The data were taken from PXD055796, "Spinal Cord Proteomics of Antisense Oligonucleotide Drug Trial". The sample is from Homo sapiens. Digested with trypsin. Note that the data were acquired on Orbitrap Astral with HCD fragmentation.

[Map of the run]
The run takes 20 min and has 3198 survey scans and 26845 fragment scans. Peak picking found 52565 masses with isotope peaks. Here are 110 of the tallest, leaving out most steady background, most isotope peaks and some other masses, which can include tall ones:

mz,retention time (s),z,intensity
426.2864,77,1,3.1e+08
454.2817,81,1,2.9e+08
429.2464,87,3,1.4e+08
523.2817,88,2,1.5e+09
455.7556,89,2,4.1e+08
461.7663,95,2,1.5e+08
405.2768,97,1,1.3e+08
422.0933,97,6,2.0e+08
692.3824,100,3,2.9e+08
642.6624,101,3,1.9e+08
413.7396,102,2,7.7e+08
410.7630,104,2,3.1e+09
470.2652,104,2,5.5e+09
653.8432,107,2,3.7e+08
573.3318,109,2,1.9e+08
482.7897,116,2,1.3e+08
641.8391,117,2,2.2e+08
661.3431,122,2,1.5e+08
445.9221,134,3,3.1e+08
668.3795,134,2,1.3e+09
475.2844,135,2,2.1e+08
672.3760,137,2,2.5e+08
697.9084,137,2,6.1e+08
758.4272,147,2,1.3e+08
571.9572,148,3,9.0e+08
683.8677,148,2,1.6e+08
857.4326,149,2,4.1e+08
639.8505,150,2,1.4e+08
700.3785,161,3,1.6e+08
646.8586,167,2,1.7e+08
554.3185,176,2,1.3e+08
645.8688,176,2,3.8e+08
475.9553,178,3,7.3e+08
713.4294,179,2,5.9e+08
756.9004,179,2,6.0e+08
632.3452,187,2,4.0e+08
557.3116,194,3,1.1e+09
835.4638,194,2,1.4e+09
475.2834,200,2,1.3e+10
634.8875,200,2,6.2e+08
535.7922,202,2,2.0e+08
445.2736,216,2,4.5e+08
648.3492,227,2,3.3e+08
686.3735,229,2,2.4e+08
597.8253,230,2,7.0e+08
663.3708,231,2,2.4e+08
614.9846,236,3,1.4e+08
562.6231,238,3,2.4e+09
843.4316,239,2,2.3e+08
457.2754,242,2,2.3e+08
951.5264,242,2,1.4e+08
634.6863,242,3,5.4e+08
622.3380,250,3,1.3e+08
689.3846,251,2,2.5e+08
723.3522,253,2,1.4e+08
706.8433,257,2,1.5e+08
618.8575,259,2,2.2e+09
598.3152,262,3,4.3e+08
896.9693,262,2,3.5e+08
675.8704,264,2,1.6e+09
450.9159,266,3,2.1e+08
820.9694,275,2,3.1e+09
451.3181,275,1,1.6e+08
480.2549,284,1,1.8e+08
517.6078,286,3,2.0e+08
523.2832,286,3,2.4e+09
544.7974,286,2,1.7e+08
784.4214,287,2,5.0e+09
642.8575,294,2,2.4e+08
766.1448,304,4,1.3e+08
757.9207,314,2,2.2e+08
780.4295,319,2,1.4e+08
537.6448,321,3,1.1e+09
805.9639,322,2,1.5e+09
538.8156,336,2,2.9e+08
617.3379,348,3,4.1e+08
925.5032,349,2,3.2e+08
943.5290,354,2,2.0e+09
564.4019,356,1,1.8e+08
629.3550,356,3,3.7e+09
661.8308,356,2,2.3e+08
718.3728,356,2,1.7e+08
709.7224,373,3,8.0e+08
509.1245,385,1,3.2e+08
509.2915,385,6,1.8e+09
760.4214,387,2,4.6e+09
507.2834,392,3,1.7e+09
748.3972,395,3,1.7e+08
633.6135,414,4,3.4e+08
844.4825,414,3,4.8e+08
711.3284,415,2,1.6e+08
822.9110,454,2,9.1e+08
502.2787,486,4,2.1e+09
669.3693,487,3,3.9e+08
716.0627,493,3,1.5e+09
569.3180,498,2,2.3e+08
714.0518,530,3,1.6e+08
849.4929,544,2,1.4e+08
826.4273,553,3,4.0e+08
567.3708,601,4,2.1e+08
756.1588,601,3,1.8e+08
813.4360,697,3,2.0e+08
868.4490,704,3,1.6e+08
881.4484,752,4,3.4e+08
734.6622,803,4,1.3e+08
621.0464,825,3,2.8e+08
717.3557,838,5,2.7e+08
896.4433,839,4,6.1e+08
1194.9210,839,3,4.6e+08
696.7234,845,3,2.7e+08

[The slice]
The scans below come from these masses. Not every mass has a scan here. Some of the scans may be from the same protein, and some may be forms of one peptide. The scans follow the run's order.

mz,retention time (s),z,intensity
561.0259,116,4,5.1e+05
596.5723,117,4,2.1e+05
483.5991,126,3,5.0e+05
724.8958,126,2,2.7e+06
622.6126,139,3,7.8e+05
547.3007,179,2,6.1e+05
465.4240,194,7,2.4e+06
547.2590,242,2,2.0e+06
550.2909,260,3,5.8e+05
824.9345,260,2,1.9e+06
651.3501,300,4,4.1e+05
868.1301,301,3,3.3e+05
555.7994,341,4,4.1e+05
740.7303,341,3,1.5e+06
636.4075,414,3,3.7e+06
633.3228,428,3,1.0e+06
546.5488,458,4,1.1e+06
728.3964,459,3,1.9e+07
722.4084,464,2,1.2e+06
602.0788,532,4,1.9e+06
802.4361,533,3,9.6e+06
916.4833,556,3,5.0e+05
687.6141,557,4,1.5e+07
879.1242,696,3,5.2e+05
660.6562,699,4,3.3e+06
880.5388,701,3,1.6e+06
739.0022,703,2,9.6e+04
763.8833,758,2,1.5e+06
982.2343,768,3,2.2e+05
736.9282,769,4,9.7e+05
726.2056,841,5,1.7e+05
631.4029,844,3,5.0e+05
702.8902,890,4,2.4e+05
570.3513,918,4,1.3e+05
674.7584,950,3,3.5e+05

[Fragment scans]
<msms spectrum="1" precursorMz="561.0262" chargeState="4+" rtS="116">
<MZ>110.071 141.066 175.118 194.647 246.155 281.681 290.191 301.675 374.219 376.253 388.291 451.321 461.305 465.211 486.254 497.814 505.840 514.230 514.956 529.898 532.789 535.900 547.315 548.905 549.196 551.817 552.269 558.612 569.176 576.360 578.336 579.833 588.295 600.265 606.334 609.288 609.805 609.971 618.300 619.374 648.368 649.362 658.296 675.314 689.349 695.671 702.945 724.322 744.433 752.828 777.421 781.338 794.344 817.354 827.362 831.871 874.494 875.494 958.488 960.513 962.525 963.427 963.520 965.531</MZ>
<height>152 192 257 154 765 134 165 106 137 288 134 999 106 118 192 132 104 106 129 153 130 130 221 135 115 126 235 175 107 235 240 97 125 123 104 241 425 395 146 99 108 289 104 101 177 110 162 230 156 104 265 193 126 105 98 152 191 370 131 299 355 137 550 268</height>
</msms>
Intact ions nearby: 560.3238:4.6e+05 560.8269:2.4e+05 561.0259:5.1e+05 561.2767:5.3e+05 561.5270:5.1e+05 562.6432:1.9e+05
Possible peptides:
- (tmtpro)-AMAAQHGMDDDGTGQK(tmtpro) | 99%
Source protein: Gelsolin (GSN, P06396)
Assignments:
* 451.321 = y1
* 290.191 = y2^2
* 376.253 = b1
* 578.336 = b3
* 649.362 = b4
* 777.421 = b5
* 486.254 = b7^2
* 609.288 = b9^2
* 724.322 = b11^2
* 752.828 = b12^2
* 831.871 = b14^2
* 281.681 = y2-NH3^2
* 619.374 = y3-NH3
* 658.296 = b10-NH3^2
* 794.344 = b13-H2O^2
* 110.071 = imm(H)

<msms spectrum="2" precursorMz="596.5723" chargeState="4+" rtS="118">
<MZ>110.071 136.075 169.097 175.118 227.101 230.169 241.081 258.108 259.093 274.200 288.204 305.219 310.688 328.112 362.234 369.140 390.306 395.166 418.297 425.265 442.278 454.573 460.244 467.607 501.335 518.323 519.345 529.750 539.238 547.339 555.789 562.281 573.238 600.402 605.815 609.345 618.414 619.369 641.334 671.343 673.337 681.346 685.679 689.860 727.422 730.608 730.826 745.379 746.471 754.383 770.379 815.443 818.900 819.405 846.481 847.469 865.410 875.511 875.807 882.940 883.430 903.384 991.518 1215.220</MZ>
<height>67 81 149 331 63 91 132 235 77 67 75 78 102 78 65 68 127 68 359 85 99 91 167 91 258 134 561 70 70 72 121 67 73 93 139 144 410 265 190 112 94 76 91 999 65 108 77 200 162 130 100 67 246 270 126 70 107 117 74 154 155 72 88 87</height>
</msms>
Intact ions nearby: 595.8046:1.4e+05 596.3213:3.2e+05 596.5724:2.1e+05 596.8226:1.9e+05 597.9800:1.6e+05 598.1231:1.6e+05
Possible peptides:
- (tmtpro)-LTVQEEPATTNREPSHIR with an M+1 precursor | 99%
Source protein: Glutathione S-transferase C-terminal domain-containing protein (GSTCD, Q8NEC7)
Assignments:
* 175.118 = y1
* 288.204 = y2
* 425.265 = y3
* 609.345 = y5
* 605.815 = y10^2
* 641.334 = y11^2
* 689.860 = y12^2
* 460.244 = y12^3
* 754.383 = y13^2
* 818.900 = y14^2
* 882.940 = y15^2
* 418.297 = b1
* 519.345 = b2
* 618.414 = b3
* 746.471 = b4
* 875.511 = b5
* 681.346 = y12-NH3^2
* 745.379 = y13-H2O^2
* 501.335 = b2-H2O
* 600.402 = b3-H2O
* 390.306 = a1
* 169.097 = int. PA
* 227.101 = int. EP
* 241.081 = int. EE-H2O
* 258.108 = int. QE
* 259.093 = int. EE
* 110.071 = imm(H)
* 819.405 = y14^2 iso1

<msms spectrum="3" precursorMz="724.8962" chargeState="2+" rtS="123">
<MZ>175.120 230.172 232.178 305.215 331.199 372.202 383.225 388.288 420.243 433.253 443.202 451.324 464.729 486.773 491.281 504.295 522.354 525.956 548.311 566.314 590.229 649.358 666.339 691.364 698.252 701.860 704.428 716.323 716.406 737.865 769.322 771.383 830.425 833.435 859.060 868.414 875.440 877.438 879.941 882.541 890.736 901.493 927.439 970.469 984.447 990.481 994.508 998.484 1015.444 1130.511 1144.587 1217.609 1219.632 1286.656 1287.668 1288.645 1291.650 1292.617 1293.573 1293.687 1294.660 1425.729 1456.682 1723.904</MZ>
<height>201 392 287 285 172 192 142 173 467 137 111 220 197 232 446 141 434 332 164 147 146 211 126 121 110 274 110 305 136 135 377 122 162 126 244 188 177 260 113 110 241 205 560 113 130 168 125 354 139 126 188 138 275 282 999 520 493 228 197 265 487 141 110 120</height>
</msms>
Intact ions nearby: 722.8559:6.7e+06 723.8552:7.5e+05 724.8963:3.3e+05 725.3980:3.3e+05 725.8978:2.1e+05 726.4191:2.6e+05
Possible peptides:
- (tmtpro)-N(deam)AGTYDAK(tmtpro) | 99%
Source protein: Tubulin polymerization-promoting protein family member 3 (TPPP3, Q9BW30)
Assignments:
* 451.324 = y1
* 522.354 = y2
* 901.493 = y5
* 420.243 = b1
* 491.281 = b2
* 649.358 = b4
* 927.439 = b6
* 998.484 = b7
* 305.215 = intact tag

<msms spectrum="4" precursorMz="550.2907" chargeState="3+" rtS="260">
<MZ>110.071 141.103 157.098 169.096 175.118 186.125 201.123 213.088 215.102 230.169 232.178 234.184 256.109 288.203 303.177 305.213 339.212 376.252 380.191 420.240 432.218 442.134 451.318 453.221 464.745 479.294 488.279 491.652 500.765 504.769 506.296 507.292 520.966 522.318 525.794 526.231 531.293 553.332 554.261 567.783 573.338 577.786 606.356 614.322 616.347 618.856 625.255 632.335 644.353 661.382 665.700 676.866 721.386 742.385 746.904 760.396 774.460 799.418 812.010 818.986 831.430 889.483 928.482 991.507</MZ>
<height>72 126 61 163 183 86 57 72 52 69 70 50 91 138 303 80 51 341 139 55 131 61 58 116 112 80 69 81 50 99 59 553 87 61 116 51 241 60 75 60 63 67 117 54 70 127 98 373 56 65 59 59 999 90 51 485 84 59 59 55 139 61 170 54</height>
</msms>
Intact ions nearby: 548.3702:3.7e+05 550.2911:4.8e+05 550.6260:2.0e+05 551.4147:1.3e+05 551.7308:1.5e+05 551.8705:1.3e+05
Possible peptides:
- (tmtpro)-AMVDPAQTVEQR | 99%
Source protein: Carnitine O-palmitoyltransferase 1, liver isoform (CPT1A, P50416)
Assignments:
* 175.118 = y1
* 303.177 = y2
* 432.218 = y3
* 531.293 = y4
* 632.335 = y5
* 760.396 = y6
* 831.430 = y7
* 928.482 = y8
* 464.745 = y8^2
* 376.252 = b1
* 507.292 = b2
* 606.356 = b3
* 721.386 = b4
* 889.483 = b6
* 614.322 = y5-H2O
* 742.385 = y6-H2O
* 479.294 = a2
* 141.103 = int. PA-CO
* 169.096 = int. PA
* 201.123 = int. TV
* 213.088 = int. DP
* 215.102 = int. VD
* 305.213 = intact tag

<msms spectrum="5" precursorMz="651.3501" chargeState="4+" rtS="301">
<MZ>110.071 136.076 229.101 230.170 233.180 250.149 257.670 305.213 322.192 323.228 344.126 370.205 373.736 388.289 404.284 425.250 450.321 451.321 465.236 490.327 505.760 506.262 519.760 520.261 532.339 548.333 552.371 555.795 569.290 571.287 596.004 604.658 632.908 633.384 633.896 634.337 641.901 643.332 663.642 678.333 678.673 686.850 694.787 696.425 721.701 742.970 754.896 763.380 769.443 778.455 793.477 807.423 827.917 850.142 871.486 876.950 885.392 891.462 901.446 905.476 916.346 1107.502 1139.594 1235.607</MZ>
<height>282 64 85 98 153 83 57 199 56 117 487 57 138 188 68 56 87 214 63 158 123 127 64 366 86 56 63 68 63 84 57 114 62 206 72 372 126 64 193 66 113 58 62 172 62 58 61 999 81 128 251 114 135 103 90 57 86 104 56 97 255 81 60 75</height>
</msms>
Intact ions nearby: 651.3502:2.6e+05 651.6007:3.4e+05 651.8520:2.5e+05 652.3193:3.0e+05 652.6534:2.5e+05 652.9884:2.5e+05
Possible peptides:
- (tmtpro)-VDDEPMDVDK(tmtpro)GPGSTK(tmtpro) | 99%
Source protein: Protein Red (IK, Q13123)
Assignments:
* 451.321 = y1
* 552.371 = y2
* 696.425 = y4
* 793.477 = y5
* 641.901 = y7^2
* 404.284 = b1
* 634.337 = b3
* 763.380 = b4
* 876.950 = b10^2
* 905.476 = b11^2
* 632.908 = y7-H2O^2
* 633.384 = y7-NH3^2
* 344.126 = int. PMD
* 305.213 = intact tag

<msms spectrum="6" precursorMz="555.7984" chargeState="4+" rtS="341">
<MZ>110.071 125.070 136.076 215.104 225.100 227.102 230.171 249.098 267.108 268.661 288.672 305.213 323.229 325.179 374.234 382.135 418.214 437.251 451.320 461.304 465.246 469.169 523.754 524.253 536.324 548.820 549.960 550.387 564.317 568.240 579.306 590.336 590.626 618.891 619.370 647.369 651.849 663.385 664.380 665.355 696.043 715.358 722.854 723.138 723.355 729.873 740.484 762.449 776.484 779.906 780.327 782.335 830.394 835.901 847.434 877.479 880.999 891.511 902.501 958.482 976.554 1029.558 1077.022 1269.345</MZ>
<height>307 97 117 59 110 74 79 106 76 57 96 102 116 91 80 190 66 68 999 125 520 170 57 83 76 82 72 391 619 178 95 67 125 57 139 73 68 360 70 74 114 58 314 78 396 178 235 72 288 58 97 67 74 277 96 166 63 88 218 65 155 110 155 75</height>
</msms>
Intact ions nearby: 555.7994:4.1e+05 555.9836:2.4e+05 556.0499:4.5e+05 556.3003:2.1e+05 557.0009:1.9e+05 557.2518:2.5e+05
Possible peptides:
- (tmtpro)-C(cam)VVVDVSHEDPEVK(tmtpro) | 99%
Source protein: Immunoglobulin gamma-1 heavy chain (P0DOX5) (or a close relative)
Assignments:
* 451.320 = y1
* 550.387 = y2
* 776.484 = y4
* 891.511 = y5
* 579.306 = y7^2
* 729.873 = y10^2
* 465.246 = b1
* 564.317 = b2
* 663.385 = b3
* 762.449 = b4
* 877.479 = b5
* 976.554 = b6
* 665.355 = b9^2
* 722.854 = b10^2
* 835.901 = b12^2
* 437.251 = a1
* 536.324 = a2
* 215.104 = int. VD
* 225.100 = int. SH
* 227.102 = int. PE
* 249.098 = int. HE-H2O
* 267.108 = int. HE
* 382.135 = int. HED
* 469.169 = int. SHED
* 110.071 = imm(H)
* 305.213 = intact tag
* 723.355 = b10^2 iso1

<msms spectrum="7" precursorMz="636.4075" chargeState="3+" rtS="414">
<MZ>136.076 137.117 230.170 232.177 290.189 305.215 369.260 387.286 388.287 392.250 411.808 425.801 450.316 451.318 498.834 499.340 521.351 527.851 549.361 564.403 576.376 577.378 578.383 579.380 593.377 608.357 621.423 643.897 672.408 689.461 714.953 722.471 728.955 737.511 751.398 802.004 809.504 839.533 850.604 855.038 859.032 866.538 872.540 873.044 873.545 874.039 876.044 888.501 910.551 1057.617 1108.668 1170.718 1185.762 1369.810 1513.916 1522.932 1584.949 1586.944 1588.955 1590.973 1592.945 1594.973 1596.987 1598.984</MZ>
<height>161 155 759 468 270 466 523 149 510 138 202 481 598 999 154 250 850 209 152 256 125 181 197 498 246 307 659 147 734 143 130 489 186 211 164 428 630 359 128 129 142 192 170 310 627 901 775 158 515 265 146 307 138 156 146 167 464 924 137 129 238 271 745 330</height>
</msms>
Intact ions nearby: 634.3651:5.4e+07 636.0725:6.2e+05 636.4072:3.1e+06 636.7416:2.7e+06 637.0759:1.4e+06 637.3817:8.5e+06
Possible peptides:
- (tmtpro)-K(tmtpro)LFTSTGLK(tmtpro) | 99%
Source protein: A-kinase anchor protein 12 (AKAP12, Q02952)
Assignments:
* 451.318 = y1
* 564.403 = y2
* 621.423 = y3
* 722.471 = y4
* 809.504 = y5
* 910.551 = y6
* 1057.617 = y7
* 1170.718 = y8
* 737.511 = b1
* 369.260 = b1^2
* 850.604 = b2
* 425.801 = b2^2
* 499.340 = b3^2
* 1185.762 = b5
* 593.377 = b5^2
* 643.897 = b6^2
* 672.408 = b7^2
* 728.955 = b8^2
* 305.215 = intact tag

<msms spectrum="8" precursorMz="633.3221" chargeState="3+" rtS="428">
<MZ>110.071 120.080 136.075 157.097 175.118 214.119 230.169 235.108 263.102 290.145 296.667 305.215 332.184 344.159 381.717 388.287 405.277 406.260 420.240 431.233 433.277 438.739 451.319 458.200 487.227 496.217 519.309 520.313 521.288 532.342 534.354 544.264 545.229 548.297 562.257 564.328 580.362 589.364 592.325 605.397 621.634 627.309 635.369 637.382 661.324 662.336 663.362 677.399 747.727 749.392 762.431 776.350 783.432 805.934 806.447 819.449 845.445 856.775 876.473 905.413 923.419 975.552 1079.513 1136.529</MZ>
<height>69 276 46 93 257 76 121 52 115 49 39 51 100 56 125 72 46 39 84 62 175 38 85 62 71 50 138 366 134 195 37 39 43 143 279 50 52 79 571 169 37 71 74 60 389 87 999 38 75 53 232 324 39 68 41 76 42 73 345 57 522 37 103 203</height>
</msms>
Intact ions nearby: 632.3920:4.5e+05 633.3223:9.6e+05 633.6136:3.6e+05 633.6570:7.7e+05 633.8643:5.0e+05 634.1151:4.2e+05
Possible peptides:
- (tmtpro)-DTAAVGGVFDVSNADR | 99%
Source protein: Creatine kinase B-type (CKB, P12277)
Assignments:
* 175.118 = y1
* 290.145 = y2
* 562.257 = y5
* 661.324 = y6
* 776.350 = y7
* 923.419 = y8
* 1079.513 = y10
* 1136.529 = y11
* 420.240 = b1
* 521.288 = b2
* 592.325 = b3
* 663.362 = b4
* 762.431 = b5
* 819.449 = b6
* 876.473 = b7
* 344.159 = y3-NH3
* 458.200 = y4-NH3
* 545.229 = y5-NH3
* 905.413 = y8-H2O
* 564.328 = a3
* 635.369 = a4
* 157.097 = int. VG
* 214.119 = int. VGG
* 235.108 = int. FD-CO
* 263.102 = int. FD
* 120.080 = imm(F)
* 305.215 = intact tag

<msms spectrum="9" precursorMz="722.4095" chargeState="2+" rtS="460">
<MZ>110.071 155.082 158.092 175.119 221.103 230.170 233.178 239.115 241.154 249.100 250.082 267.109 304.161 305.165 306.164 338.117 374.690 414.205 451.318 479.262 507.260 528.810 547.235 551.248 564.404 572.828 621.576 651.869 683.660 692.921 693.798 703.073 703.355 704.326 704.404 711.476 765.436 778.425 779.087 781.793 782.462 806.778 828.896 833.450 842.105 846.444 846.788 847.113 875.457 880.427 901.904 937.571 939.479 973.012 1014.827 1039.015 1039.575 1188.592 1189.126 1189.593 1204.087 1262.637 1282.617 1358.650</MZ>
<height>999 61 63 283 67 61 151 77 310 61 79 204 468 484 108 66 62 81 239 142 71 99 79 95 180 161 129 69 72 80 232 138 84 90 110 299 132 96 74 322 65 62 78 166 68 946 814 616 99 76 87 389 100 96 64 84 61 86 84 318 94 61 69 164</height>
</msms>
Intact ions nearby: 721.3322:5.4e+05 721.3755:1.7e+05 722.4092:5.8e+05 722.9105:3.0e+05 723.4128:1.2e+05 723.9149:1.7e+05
Possible peptides:
- (ac)-VVEHPEFLK(tmtpro) | 99%
Source protein: Gelsolin (GSN, P06396)
Assignments:
* 451.318 = y1
* 564.404 = y2
* 711.476 = y3
* 937.571 = y5
* 651.869 = y8^2
* 241.154 = b2
* 507.260 = b4
* 880.427 = b7
* 528.810 = y6-H2O^2
* 479.262 = a4
* 110.071 = imm(H)

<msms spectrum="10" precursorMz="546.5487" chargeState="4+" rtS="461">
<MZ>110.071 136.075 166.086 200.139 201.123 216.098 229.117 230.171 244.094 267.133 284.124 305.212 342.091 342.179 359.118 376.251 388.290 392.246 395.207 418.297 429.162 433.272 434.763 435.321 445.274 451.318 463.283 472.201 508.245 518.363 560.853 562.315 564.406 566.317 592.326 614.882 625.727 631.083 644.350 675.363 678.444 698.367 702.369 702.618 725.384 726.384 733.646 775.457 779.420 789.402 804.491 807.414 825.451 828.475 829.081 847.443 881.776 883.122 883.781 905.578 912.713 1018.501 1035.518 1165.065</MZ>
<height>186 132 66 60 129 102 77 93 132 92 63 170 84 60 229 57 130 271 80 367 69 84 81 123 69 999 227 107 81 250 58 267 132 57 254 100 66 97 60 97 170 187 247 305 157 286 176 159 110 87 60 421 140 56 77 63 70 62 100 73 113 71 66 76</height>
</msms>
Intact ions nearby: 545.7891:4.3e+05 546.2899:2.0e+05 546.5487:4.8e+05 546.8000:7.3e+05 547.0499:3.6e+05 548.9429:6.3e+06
Possible peptides:
- (tmtpro)-SAETNIDQDINNLK(tmtpro) | 99%
Source protein: Dystonin (DST, Q03001)
Assignments:
* 451.318 = y1
* 564.406 = y2
* 678.444 = y3
* 905.578 = y5
* 392.246 = b1
* 463.283 = b2
* 592.326 = b3
* 807.414 = b5
* 1035.518 = b7
* 775.457 = y4-NH3
* 566.317 = y7-NH3^2
* 445.274 = b2-H2O
* 675.363 = b4-H2O
* 789.402 = b5-H2O
* 1018.501 = b7-NH3
* 779.420 = a5
* 342.179 = int. INN
* 359.118 = int. DQD
* 472.201 = int. IDQD
* 305.212 = intact tag

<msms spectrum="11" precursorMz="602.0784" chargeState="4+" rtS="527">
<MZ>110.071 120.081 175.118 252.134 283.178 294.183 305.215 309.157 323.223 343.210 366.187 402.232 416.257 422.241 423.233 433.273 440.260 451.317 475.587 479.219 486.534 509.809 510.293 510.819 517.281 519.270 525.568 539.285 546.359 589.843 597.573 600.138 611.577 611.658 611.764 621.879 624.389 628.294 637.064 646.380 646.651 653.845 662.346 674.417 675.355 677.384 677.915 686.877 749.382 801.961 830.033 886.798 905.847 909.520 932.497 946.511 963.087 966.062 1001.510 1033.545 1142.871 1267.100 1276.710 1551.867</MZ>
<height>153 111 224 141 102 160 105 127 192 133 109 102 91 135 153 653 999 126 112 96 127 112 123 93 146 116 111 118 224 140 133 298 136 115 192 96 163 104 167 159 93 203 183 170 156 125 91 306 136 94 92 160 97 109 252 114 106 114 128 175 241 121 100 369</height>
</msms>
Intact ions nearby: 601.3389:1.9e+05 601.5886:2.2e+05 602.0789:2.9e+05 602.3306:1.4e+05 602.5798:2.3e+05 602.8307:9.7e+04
Possible peptides:
- (tmtpro)-QLQEETPPGGPLTEALPPAR | 90%
Source protein: NADH dehydrogenase [ubiquinone] 1 beta subcomplex subunit 9 (NDUFB9, Q9Y6M9)
Assignments:
* 175.118 = y1
* 343.210 = y3
* 440.260 = y4
* 624.389 = y6
* 686.877 = y14^2
* 433.273 = b1
* 546.359 = b2
* 674.417 = b3
* 932.497 = b5
* 1033.545 = b6
* 423.233 = y4-NH3
* 597.573 = precursor-H2O^4
* 252.134 = int. PPG
* 309.157 = int. PPGG
* 422.241 = int. PGGPL
* 305.215 = intact tag

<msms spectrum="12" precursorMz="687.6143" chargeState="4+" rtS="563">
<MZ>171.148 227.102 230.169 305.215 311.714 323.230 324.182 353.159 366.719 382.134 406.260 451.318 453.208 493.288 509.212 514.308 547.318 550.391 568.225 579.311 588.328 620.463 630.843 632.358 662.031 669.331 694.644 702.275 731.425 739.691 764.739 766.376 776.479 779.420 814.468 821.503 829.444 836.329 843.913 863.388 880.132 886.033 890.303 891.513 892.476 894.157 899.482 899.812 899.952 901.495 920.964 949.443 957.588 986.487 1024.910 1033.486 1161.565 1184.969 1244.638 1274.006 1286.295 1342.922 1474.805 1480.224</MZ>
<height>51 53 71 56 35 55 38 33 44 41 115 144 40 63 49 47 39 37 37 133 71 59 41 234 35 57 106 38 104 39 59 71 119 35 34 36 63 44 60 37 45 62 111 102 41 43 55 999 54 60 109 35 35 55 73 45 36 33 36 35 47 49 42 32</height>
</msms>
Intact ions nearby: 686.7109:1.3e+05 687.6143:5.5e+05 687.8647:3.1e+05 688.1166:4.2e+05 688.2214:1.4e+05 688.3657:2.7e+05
Relative to scan 6, this peptide measures about 527.26 Da heavier. Recurring here: scan 6's y1, y2, y4, y5 and y7^2. Moved by the same mass, divided by the ion's charge: scan 6's b10^2 to 986.487 (b15^2 here).
Possible peptides:
- (tmtpro)-TPEVTC(cam)VVVDVSHEDPEVK(tmtpro) | 99%
Source protein: Immunoglobulin gamma-1 heavy chain (P0DOX5) (or a close relative)
Assignments:
* 451.318 = y1
* 550.391 = y2
* 776.479 = y4
* 891.513 = y5
* 579.311 = y7^2
* 1244.638 = y8
* 779.420 = y11^2
* 406.260 = b1
* 632.358 = b3
* 731.425 = b4
* 986.487 = b15^2
* 814.468 = b5-H2O
* 382.134 = int. HED
* 453.208 = int. VSHE
* 305.215 = intact tag

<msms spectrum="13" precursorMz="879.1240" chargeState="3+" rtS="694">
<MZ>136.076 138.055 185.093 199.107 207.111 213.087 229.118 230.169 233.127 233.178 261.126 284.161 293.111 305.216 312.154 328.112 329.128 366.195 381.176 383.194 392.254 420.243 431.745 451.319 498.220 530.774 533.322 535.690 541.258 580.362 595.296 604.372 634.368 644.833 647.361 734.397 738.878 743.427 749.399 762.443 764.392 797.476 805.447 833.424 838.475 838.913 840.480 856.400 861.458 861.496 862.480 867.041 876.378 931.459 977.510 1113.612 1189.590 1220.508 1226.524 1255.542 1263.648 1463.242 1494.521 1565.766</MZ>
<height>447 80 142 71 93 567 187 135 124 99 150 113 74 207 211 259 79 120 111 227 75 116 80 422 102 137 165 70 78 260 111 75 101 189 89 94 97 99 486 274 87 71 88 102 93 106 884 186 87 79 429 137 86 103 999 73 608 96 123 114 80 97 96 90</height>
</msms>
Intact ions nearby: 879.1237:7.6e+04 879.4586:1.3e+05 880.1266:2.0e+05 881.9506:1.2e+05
Possible peptides:
- (tmtpro)-DLTDIDPDVAYSSVPYEK(tmtpro) | 99%
Source protein: Leukotriene A-4 hydrolase (LTA4H, P09960)
Assignments:
* 451.319 = y1
* 580.362 = y2
* 743.427 = y3
* 840.480 = y4
* 1113.612 = y7
* 420.243 = b1
* 533.322 = b2
* 634.368 = b3
* 749.399 = b4
* 862.480 = b5
* 977.510 = b6
* 1189.590 = b8
* 185.093 = int. DP-CO
* 213.087 = int. DP
* 229.118 = int. DI
* 233.127 = int. PY-CO
* 261.126 = int. PY
* 284.161 = int. SVP
* 293.111 = int. YE
* 312.154 = int. PDV
* 328.112 = int. DPD
* 383.194 = int. PDVA
* 136.076 = imm(Y)
* 305.216 = intact tag

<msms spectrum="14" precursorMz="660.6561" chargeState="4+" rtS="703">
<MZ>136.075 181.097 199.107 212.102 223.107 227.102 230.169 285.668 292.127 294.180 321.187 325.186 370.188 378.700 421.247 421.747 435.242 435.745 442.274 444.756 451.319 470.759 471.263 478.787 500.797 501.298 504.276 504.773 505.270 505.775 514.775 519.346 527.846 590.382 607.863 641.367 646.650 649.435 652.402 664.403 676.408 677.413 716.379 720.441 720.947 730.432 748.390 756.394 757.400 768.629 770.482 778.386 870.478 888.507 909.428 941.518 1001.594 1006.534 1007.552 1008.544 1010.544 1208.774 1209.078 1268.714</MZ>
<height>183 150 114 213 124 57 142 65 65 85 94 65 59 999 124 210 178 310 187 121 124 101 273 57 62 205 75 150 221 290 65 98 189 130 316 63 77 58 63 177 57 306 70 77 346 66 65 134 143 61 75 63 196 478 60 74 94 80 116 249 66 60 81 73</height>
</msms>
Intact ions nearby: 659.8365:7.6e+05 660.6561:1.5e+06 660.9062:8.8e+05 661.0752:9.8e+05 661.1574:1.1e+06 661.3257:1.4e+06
Possible peptides:
- (tmtpro)-TLASPNIVVILC(cam)GNK(tmtpro)K(tmtpro) | 99%
Source protein: Ras-related protein Rab-4B (RAB4B, P61018)
Assignments:
* 451.319 = y1
* 527.846 = y4^2
* 607.863 = y5^2
* 664.403 = y6^2
* 720.947 = y7^2
* 770.482 = y8^2
* 519.346 = b2
* 590.382 = b3
* 677.413 = b4
* 888.507 = b6
* 1001.594 = b7
* 325.186 = int. PNI

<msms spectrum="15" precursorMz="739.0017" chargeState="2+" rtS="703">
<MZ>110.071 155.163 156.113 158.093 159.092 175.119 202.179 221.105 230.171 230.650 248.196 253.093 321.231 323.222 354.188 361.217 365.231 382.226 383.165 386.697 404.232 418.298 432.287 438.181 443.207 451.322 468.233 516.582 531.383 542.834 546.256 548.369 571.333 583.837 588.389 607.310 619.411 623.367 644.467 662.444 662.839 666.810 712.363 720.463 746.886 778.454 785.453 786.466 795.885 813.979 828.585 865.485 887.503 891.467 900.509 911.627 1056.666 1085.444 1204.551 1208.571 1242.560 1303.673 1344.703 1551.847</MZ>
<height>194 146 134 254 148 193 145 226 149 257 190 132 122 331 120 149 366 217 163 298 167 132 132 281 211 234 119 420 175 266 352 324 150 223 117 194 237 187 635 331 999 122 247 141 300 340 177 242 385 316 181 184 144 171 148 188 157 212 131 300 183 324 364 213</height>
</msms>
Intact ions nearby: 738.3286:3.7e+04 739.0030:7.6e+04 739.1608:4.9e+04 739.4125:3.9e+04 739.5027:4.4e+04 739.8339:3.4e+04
Possible peptides:
- (tmtpro)-LLLITAPK(tmtpro) | 90%
Source protein: Coiled-coil domain-containing protein 80 (CCDC80, Q76M96)
Assignments:
* 451.322 = y1
* 548.369 = y2
* 619.411 = y3
* 720.463 = y4
* 418.298 = b1
* 531.383 = b2
* 644.467 = b3
* 911.627 = b6-H2O

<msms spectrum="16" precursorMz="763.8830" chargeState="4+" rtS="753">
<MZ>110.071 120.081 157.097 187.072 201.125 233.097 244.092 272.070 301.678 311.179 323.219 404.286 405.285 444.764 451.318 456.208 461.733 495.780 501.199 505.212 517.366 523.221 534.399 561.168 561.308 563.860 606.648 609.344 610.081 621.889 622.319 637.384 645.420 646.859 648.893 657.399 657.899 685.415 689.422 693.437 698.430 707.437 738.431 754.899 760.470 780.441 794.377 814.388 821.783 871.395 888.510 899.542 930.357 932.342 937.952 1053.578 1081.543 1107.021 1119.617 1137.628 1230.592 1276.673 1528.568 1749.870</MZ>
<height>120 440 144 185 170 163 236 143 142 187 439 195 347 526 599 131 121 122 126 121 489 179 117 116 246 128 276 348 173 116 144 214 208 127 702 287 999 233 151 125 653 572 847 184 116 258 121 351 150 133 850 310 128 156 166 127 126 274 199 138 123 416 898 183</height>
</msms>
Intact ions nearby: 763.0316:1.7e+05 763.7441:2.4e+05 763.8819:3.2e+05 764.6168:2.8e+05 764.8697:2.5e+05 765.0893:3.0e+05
Possible peptides:
- (tmtpro)-VIQNEFTVGEEC(cam)ELETMTGEK(tmtpro) with an M+1 precursor | 90%
Source protein: Fatty acid-binding protein, liver (FABP1, P07148) (or a close relative)
Assignments:
* 451.318 = y1
* 637.384 = y3
* 738.431 = y4
* 404.286 = b1
* 517.366 = b2
* 645.420 = b3
* 888.510 = b5
* 1081.543 = y7-H2O
* 871.395 = y12-H2O^2
* 120.081 = imm(F)

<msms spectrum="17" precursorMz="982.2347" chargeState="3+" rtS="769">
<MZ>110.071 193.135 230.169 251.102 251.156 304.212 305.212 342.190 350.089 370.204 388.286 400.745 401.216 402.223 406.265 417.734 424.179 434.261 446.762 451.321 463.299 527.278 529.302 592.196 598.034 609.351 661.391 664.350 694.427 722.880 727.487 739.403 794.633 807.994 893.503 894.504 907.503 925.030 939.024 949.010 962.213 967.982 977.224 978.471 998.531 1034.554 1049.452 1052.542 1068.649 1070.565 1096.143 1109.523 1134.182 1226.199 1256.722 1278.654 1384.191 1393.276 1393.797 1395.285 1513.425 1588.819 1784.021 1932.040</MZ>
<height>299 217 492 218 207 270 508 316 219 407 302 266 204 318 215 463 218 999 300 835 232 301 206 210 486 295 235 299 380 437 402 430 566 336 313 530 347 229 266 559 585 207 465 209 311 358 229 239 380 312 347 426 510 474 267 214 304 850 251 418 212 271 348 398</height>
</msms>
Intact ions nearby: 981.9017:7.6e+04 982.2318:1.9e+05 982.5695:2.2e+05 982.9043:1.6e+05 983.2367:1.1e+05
Possible peptides:
- (tmtpro)-EPAHLMSLFGGK(tmtpro)PMIIYK(tmtpro) | 90%
Source protein: Gelsolin (GSN, P06396)
Assignments:
* 451.321 = y1
* 1068.649 = y6
* 807.994 = y9^2
* 434.261 = b1
* 739.403 = b4
* 370.204 = b4^2
* 1070.565 = b7
* 722.880 = b11^2
* 939.024 = b12^2
* 1052.542 = b7-H2O
* 406.265 = a1
* 110.071 = imm(H)
* 305.212 = intact tag

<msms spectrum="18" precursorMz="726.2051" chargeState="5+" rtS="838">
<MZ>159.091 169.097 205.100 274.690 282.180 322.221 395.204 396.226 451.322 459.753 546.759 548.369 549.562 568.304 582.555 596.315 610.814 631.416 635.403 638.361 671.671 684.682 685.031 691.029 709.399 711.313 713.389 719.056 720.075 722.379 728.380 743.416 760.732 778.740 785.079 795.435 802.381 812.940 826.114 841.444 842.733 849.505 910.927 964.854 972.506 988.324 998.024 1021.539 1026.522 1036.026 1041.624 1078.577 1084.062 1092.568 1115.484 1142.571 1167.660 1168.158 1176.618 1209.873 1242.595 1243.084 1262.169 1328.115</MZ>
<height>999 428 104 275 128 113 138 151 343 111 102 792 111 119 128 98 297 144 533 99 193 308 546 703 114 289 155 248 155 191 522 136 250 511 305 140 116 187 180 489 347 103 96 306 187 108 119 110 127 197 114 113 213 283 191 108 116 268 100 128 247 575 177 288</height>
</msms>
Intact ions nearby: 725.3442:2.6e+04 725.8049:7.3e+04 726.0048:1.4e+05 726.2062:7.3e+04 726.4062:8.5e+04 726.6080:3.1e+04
Possible peptides:
- (tmtpro)-EIISAASPTTIPVLDALAQSMITESM(ox)AIK(tmtpro) with an M+1 precursor | 45%
- (tmtpro)-EIISAASPTTIPVLDALAQSM(ox)ITESMAIK(tmtpro) with an M+1 precursor | 10%
- other | 45%
The fragments leave the site open.
Source protein: Dystonin (DST, Q03001), if the peptide is right
Assignments (top candidate):
* 451.322 = y1
* 1021.539 = y16^2

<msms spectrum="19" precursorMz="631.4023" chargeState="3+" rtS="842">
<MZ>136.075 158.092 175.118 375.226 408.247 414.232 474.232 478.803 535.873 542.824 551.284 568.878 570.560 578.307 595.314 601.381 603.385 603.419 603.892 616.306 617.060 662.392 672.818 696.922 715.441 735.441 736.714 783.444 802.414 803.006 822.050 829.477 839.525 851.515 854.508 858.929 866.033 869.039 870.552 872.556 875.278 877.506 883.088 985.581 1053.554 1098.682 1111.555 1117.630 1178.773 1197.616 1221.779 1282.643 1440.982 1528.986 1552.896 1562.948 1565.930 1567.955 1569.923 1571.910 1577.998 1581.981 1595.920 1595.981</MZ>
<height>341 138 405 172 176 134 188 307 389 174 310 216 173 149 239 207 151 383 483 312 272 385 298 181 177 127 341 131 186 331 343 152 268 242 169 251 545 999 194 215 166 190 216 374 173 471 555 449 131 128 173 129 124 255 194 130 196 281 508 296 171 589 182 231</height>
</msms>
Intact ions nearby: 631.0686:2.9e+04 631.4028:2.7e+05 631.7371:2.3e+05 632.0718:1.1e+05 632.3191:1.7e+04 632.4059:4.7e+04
Possible peptides:
- (tmtpro)-GK(tmtpro)LDALWVLLR | 99%
Source protein: Anthrax toxin receptor 1 (ANTXR1, Q9H6X2)
Assignments:
* 175.118 = y1
* 870.552 = y7
* 985.581 = y8
* 1098.682 = y9
* 603.892 = b6^2
* 696.922 = b7^2
* 803.006 = b9^2
* 158.092 = y1-NH3

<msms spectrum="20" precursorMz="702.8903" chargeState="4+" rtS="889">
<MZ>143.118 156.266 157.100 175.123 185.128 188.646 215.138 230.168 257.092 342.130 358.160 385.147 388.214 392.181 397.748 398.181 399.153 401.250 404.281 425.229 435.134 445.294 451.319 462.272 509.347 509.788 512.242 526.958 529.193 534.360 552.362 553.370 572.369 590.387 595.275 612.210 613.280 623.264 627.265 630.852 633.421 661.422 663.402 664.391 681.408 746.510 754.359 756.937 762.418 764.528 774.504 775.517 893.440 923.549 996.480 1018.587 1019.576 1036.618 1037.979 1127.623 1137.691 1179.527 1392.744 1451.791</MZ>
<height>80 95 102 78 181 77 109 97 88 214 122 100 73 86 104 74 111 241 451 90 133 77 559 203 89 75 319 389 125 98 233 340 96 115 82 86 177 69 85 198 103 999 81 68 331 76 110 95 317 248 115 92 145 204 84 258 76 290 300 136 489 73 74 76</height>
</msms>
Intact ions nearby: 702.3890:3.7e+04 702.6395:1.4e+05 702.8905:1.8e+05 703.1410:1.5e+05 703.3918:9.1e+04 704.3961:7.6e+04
Possible peptides:
- (tmtpro)-VSVAIEDLEPEN(deam)GILELETK(tmtpro) with an M+1 precursor | 90%
Source protein: A-kinase anchor protein 12 (AKAP12, Q02952)
Assignments:
* 451.319 = y1
* 552.362 = y2
* 681.408 = y3
* 397.748 = y4^2
* 923.549 = y5
* 462.272 = y5^2
* 1036.618 = y6
* 404.281 = b1
* 590.387 = b3
* 661.422 = b4
* 774.504 = b5
* 1018.587 = b7
* 534.360 = y2-H2O
* 663.402 = y3-H2O
* 664.391 = y3-NH3
* 1019.576 = y6-NH3
* 572.369 = b3-H2O
* 633.421 = a4
* 746.510 = a5
* 342.130 = int. PEN(deam)
* 358.160 = int. IED
* 399.153 = int. PEN(deam)G
* 553.370 = y2 iso1

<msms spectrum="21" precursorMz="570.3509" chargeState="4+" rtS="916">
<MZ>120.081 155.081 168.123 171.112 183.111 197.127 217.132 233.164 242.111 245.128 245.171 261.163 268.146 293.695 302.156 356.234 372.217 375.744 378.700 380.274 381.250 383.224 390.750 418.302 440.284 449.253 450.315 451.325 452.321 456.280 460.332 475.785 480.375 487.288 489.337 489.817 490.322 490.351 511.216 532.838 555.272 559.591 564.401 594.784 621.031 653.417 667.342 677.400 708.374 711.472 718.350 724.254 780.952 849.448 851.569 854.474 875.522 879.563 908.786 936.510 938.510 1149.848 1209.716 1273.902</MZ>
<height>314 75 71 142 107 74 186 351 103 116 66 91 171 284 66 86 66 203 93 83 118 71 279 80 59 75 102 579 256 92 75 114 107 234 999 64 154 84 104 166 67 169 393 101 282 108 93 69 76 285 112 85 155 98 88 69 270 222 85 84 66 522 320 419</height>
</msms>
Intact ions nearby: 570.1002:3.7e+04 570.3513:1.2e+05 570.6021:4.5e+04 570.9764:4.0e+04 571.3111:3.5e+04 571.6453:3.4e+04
Possible peptides:
- (tmtpro)-IAPPPVVSSGPFLFIK(tmtpro) with an M+1 precursor | 90%
Source protein: Neuropilin-1 (NRP1, O14786)
Assignments:
* 451.325 = y1
* 564.401 = y2
* 711.472 = y3
* 356.234 = y3^2
* 418.302 = b1
* 489.337 = b2
* 879.563 = b6
* 1209.716 = b10
* 851.569 = a6
* 242.111 = int. SGP
* 120.081 = imm(F)

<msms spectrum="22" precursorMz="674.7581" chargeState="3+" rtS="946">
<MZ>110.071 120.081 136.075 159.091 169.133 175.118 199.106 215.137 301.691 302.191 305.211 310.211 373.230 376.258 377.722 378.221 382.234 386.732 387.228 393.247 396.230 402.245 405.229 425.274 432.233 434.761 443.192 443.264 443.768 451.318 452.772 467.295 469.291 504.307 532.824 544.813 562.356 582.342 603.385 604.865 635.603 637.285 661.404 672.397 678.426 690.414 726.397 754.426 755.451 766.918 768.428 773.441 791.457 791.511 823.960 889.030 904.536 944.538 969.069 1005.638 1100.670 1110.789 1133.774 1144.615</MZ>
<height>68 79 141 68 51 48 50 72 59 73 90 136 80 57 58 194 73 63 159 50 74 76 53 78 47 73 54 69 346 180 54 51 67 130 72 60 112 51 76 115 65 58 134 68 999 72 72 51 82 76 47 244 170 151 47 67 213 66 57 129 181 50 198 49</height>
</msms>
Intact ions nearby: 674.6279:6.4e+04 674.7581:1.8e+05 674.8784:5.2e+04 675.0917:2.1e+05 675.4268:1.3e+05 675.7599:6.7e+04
Possible peptides:
- (tmtpro)-AQVSTLLTLLPPPVLR | 99%
Source protein: Trafficking protein particle complex subunit 14 (TRAPPC14, Q8WVR3)
Assignments:
* 175.118 = y1
* 678.426 = y6
* 791.511 = y7
* 1005.638 = y9
* 504.307 = b2
* 603.385 = b3
* 690.414 = b4
* 791.457 = b5
* 904.536 = b6
* 467.295 = y4-NH3
* 661.404 = y6-NH3
* 672.397 = b4-H2O
* 773.441 = b5-H2O
* 1100.670 = b8-H2O
* 310.211 = int. PVL
* 425.274 = int. TLLP
* 305.211 = intact tag

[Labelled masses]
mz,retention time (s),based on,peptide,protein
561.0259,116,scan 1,(tmtpro)-AMAAQHGMDDDGTGQK(tmtpro),GSN
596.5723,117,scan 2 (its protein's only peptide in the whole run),(tmtpro)-LTVQEEPATTNREPSHIR with an M+1 precursor,GSTCD (rests on one peptide)
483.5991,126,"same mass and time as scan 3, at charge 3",(tmtpro)-N(deam)AGTYDAK(tmtpro),TPPP3
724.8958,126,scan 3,(tmtpro)-N(deam)AGTYDAK(tmtpro),TPPP3
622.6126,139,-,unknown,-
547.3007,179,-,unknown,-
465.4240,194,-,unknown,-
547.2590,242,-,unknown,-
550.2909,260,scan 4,(tmtpro)-AMVDPAQTVEQR,CPT1A
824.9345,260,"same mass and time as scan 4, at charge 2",(tmtpro)-AMVDPAQTVEQR,CPT1A
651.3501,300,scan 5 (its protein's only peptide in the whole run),(tmtpro)-VDDEPMDVDK(tmtpro)GPGSTK(tmtpro),IK (rests on one peptide)
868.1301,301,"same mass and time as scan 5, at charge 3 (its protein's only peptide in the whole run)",(tmtpro)-VDDEPMDVDK(tmtpro)GPGSTK(tmtpro),IK (rests on one peptide)
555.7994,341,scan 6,(tmtpro)-C(cam)VVVDVSHEDPEVK(tmtpro),Immunoglobulin gamma-1 heavy chain (P0DOX5) (or a close relative)
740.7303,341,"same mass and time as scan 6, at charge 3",(tmtpro)-C(cam)VVVDVSHEDPEVK(tmtpro),Immunoglobulin gamma-1 heavy chain (P0DOX5) (or a close relative)
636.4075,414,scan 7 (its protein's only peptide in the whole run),(tmtpro)-K(tmtpro)LFTSTGLK(tmtpro),AKAP12 (rests on one peptide)
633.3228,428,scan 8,(tmtpro)-DTAAVGGVFDVSNADR,CKB
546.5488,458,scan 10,(tmtpro)-SAETNIDQDINNLK(tmtpro),DST
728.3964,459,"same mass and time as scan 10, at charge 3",(tmtpro)-SAETNIDQDINNLK(tmtpro),DST
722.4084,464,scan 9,(ac)-VVEHPEFLK(tmtpro),GSN
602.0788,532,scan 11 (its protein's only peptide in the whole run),(tmtpro)-QLQEETPPGGPLTEALPPAR,NDUFB9 (rests on one peptide)
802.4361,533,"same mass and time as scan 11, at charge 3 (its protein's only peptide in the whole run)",(tmtpro)-QLQEETPPGGPLTEALPPAR,NDUFB9 (rests on one peptide)
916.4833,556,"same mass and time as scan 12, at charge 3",(tmtpro)-TPEVTC(cam)VVVDVSHEDPEVK(tmtpro),Immunoglobulin gamma-1 heavy chain (P0DOX5) (or a close relative)
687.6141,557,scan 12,(tmtpro)-TPEVTC(cam)VVVDVSHEDPEVK(tmtpro),Immunoglobulin gamma-1 heavy chain (P0DOX5) (or a close relative)
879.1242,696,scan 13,(tmtpro)-DLTDIDPDVAYSSVPYEK(tmtpro),LTA4H
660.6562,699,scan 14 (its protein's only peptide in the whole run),(tmtpro)-TLASPNIVVILC(cam)GNK(tmtpro)K(tmtpro),RAB4B (rests on one peptide)
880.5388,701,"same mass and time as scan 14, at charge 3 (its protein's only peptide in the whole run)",(tmtpro)-TLASPNIVVILC(cam)GNK(tmtpro)K(tmtpro),RAB4B (rests on one peptide)
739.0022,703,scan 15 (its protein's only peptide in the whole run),(tmtpro)-LLLITAPK(tmtpro),CCDC80 (rests on one peptide)
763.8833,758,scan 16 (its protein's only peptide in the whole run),(tmtpro)-VIQNEFTVGEEC(cam)ELETMTGEK(tmtpro) with an M+1 precursor,FABP1 (or a close relative) (rests on one peptide)
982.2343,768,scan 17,(tmtpro)-EPAHLMSLFGGK(tmtpro)PMIIYK(tmtpro),GSN
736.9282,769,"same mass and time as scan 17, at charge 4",(tmtpro)-EPAHLMSLFGGK(tmtpro)PMIIYK(tmtpro),GSN
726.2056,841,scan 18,(tmtpro)-EIISAASPTTIPVLDALAQSMITESM(ox)AIK(tmtpro) with an M+1 precursor (only a guess),"DST, if the peptide is right"
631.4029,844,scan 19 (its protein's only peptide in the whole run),(tmtpro)-GK(tmtpro)LDALWVLLR,ANTXR1 (rests on one peptide)
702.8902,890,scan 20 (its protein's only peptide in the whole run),(tmtpro)-VSVAIEDLEPEN(deam)GILELETK(tmtpro) with an M+1 precursor,AKAP12 (rests on one peptide)
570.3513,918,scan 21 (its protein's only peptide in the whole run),(tmtpro)-IAPPPVVSSGPFLFIK(tmtpro) with an M+1 precursor,NRP1 (rests on one peptide)
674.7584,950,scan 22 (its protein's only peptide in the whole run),(tmtpro)-AQVSTLLTLLPPPVLR,TRAPPC14 (rests on one peptide)

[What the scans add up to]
- Scans 1, 9 and 17: 3 peptides of Gelsolin (GSN, P06396). These scans cover residues 53-61, 432-447 and 531-548 of its 782 residues.
- Scans 6 and 12: 2 peptides of Immunoglobulin gamma-1 heavy chain (P0DOX5). These scans cover residues 258-276 of its 449 residues. Each could also come from a close relative.
- Scans 7 and 20: 2 peptides of A-kinase anchor protein 12 (AKAP12, Q02952). These scans cover residues 518-526 and 1526-1545 of its 1782 residues.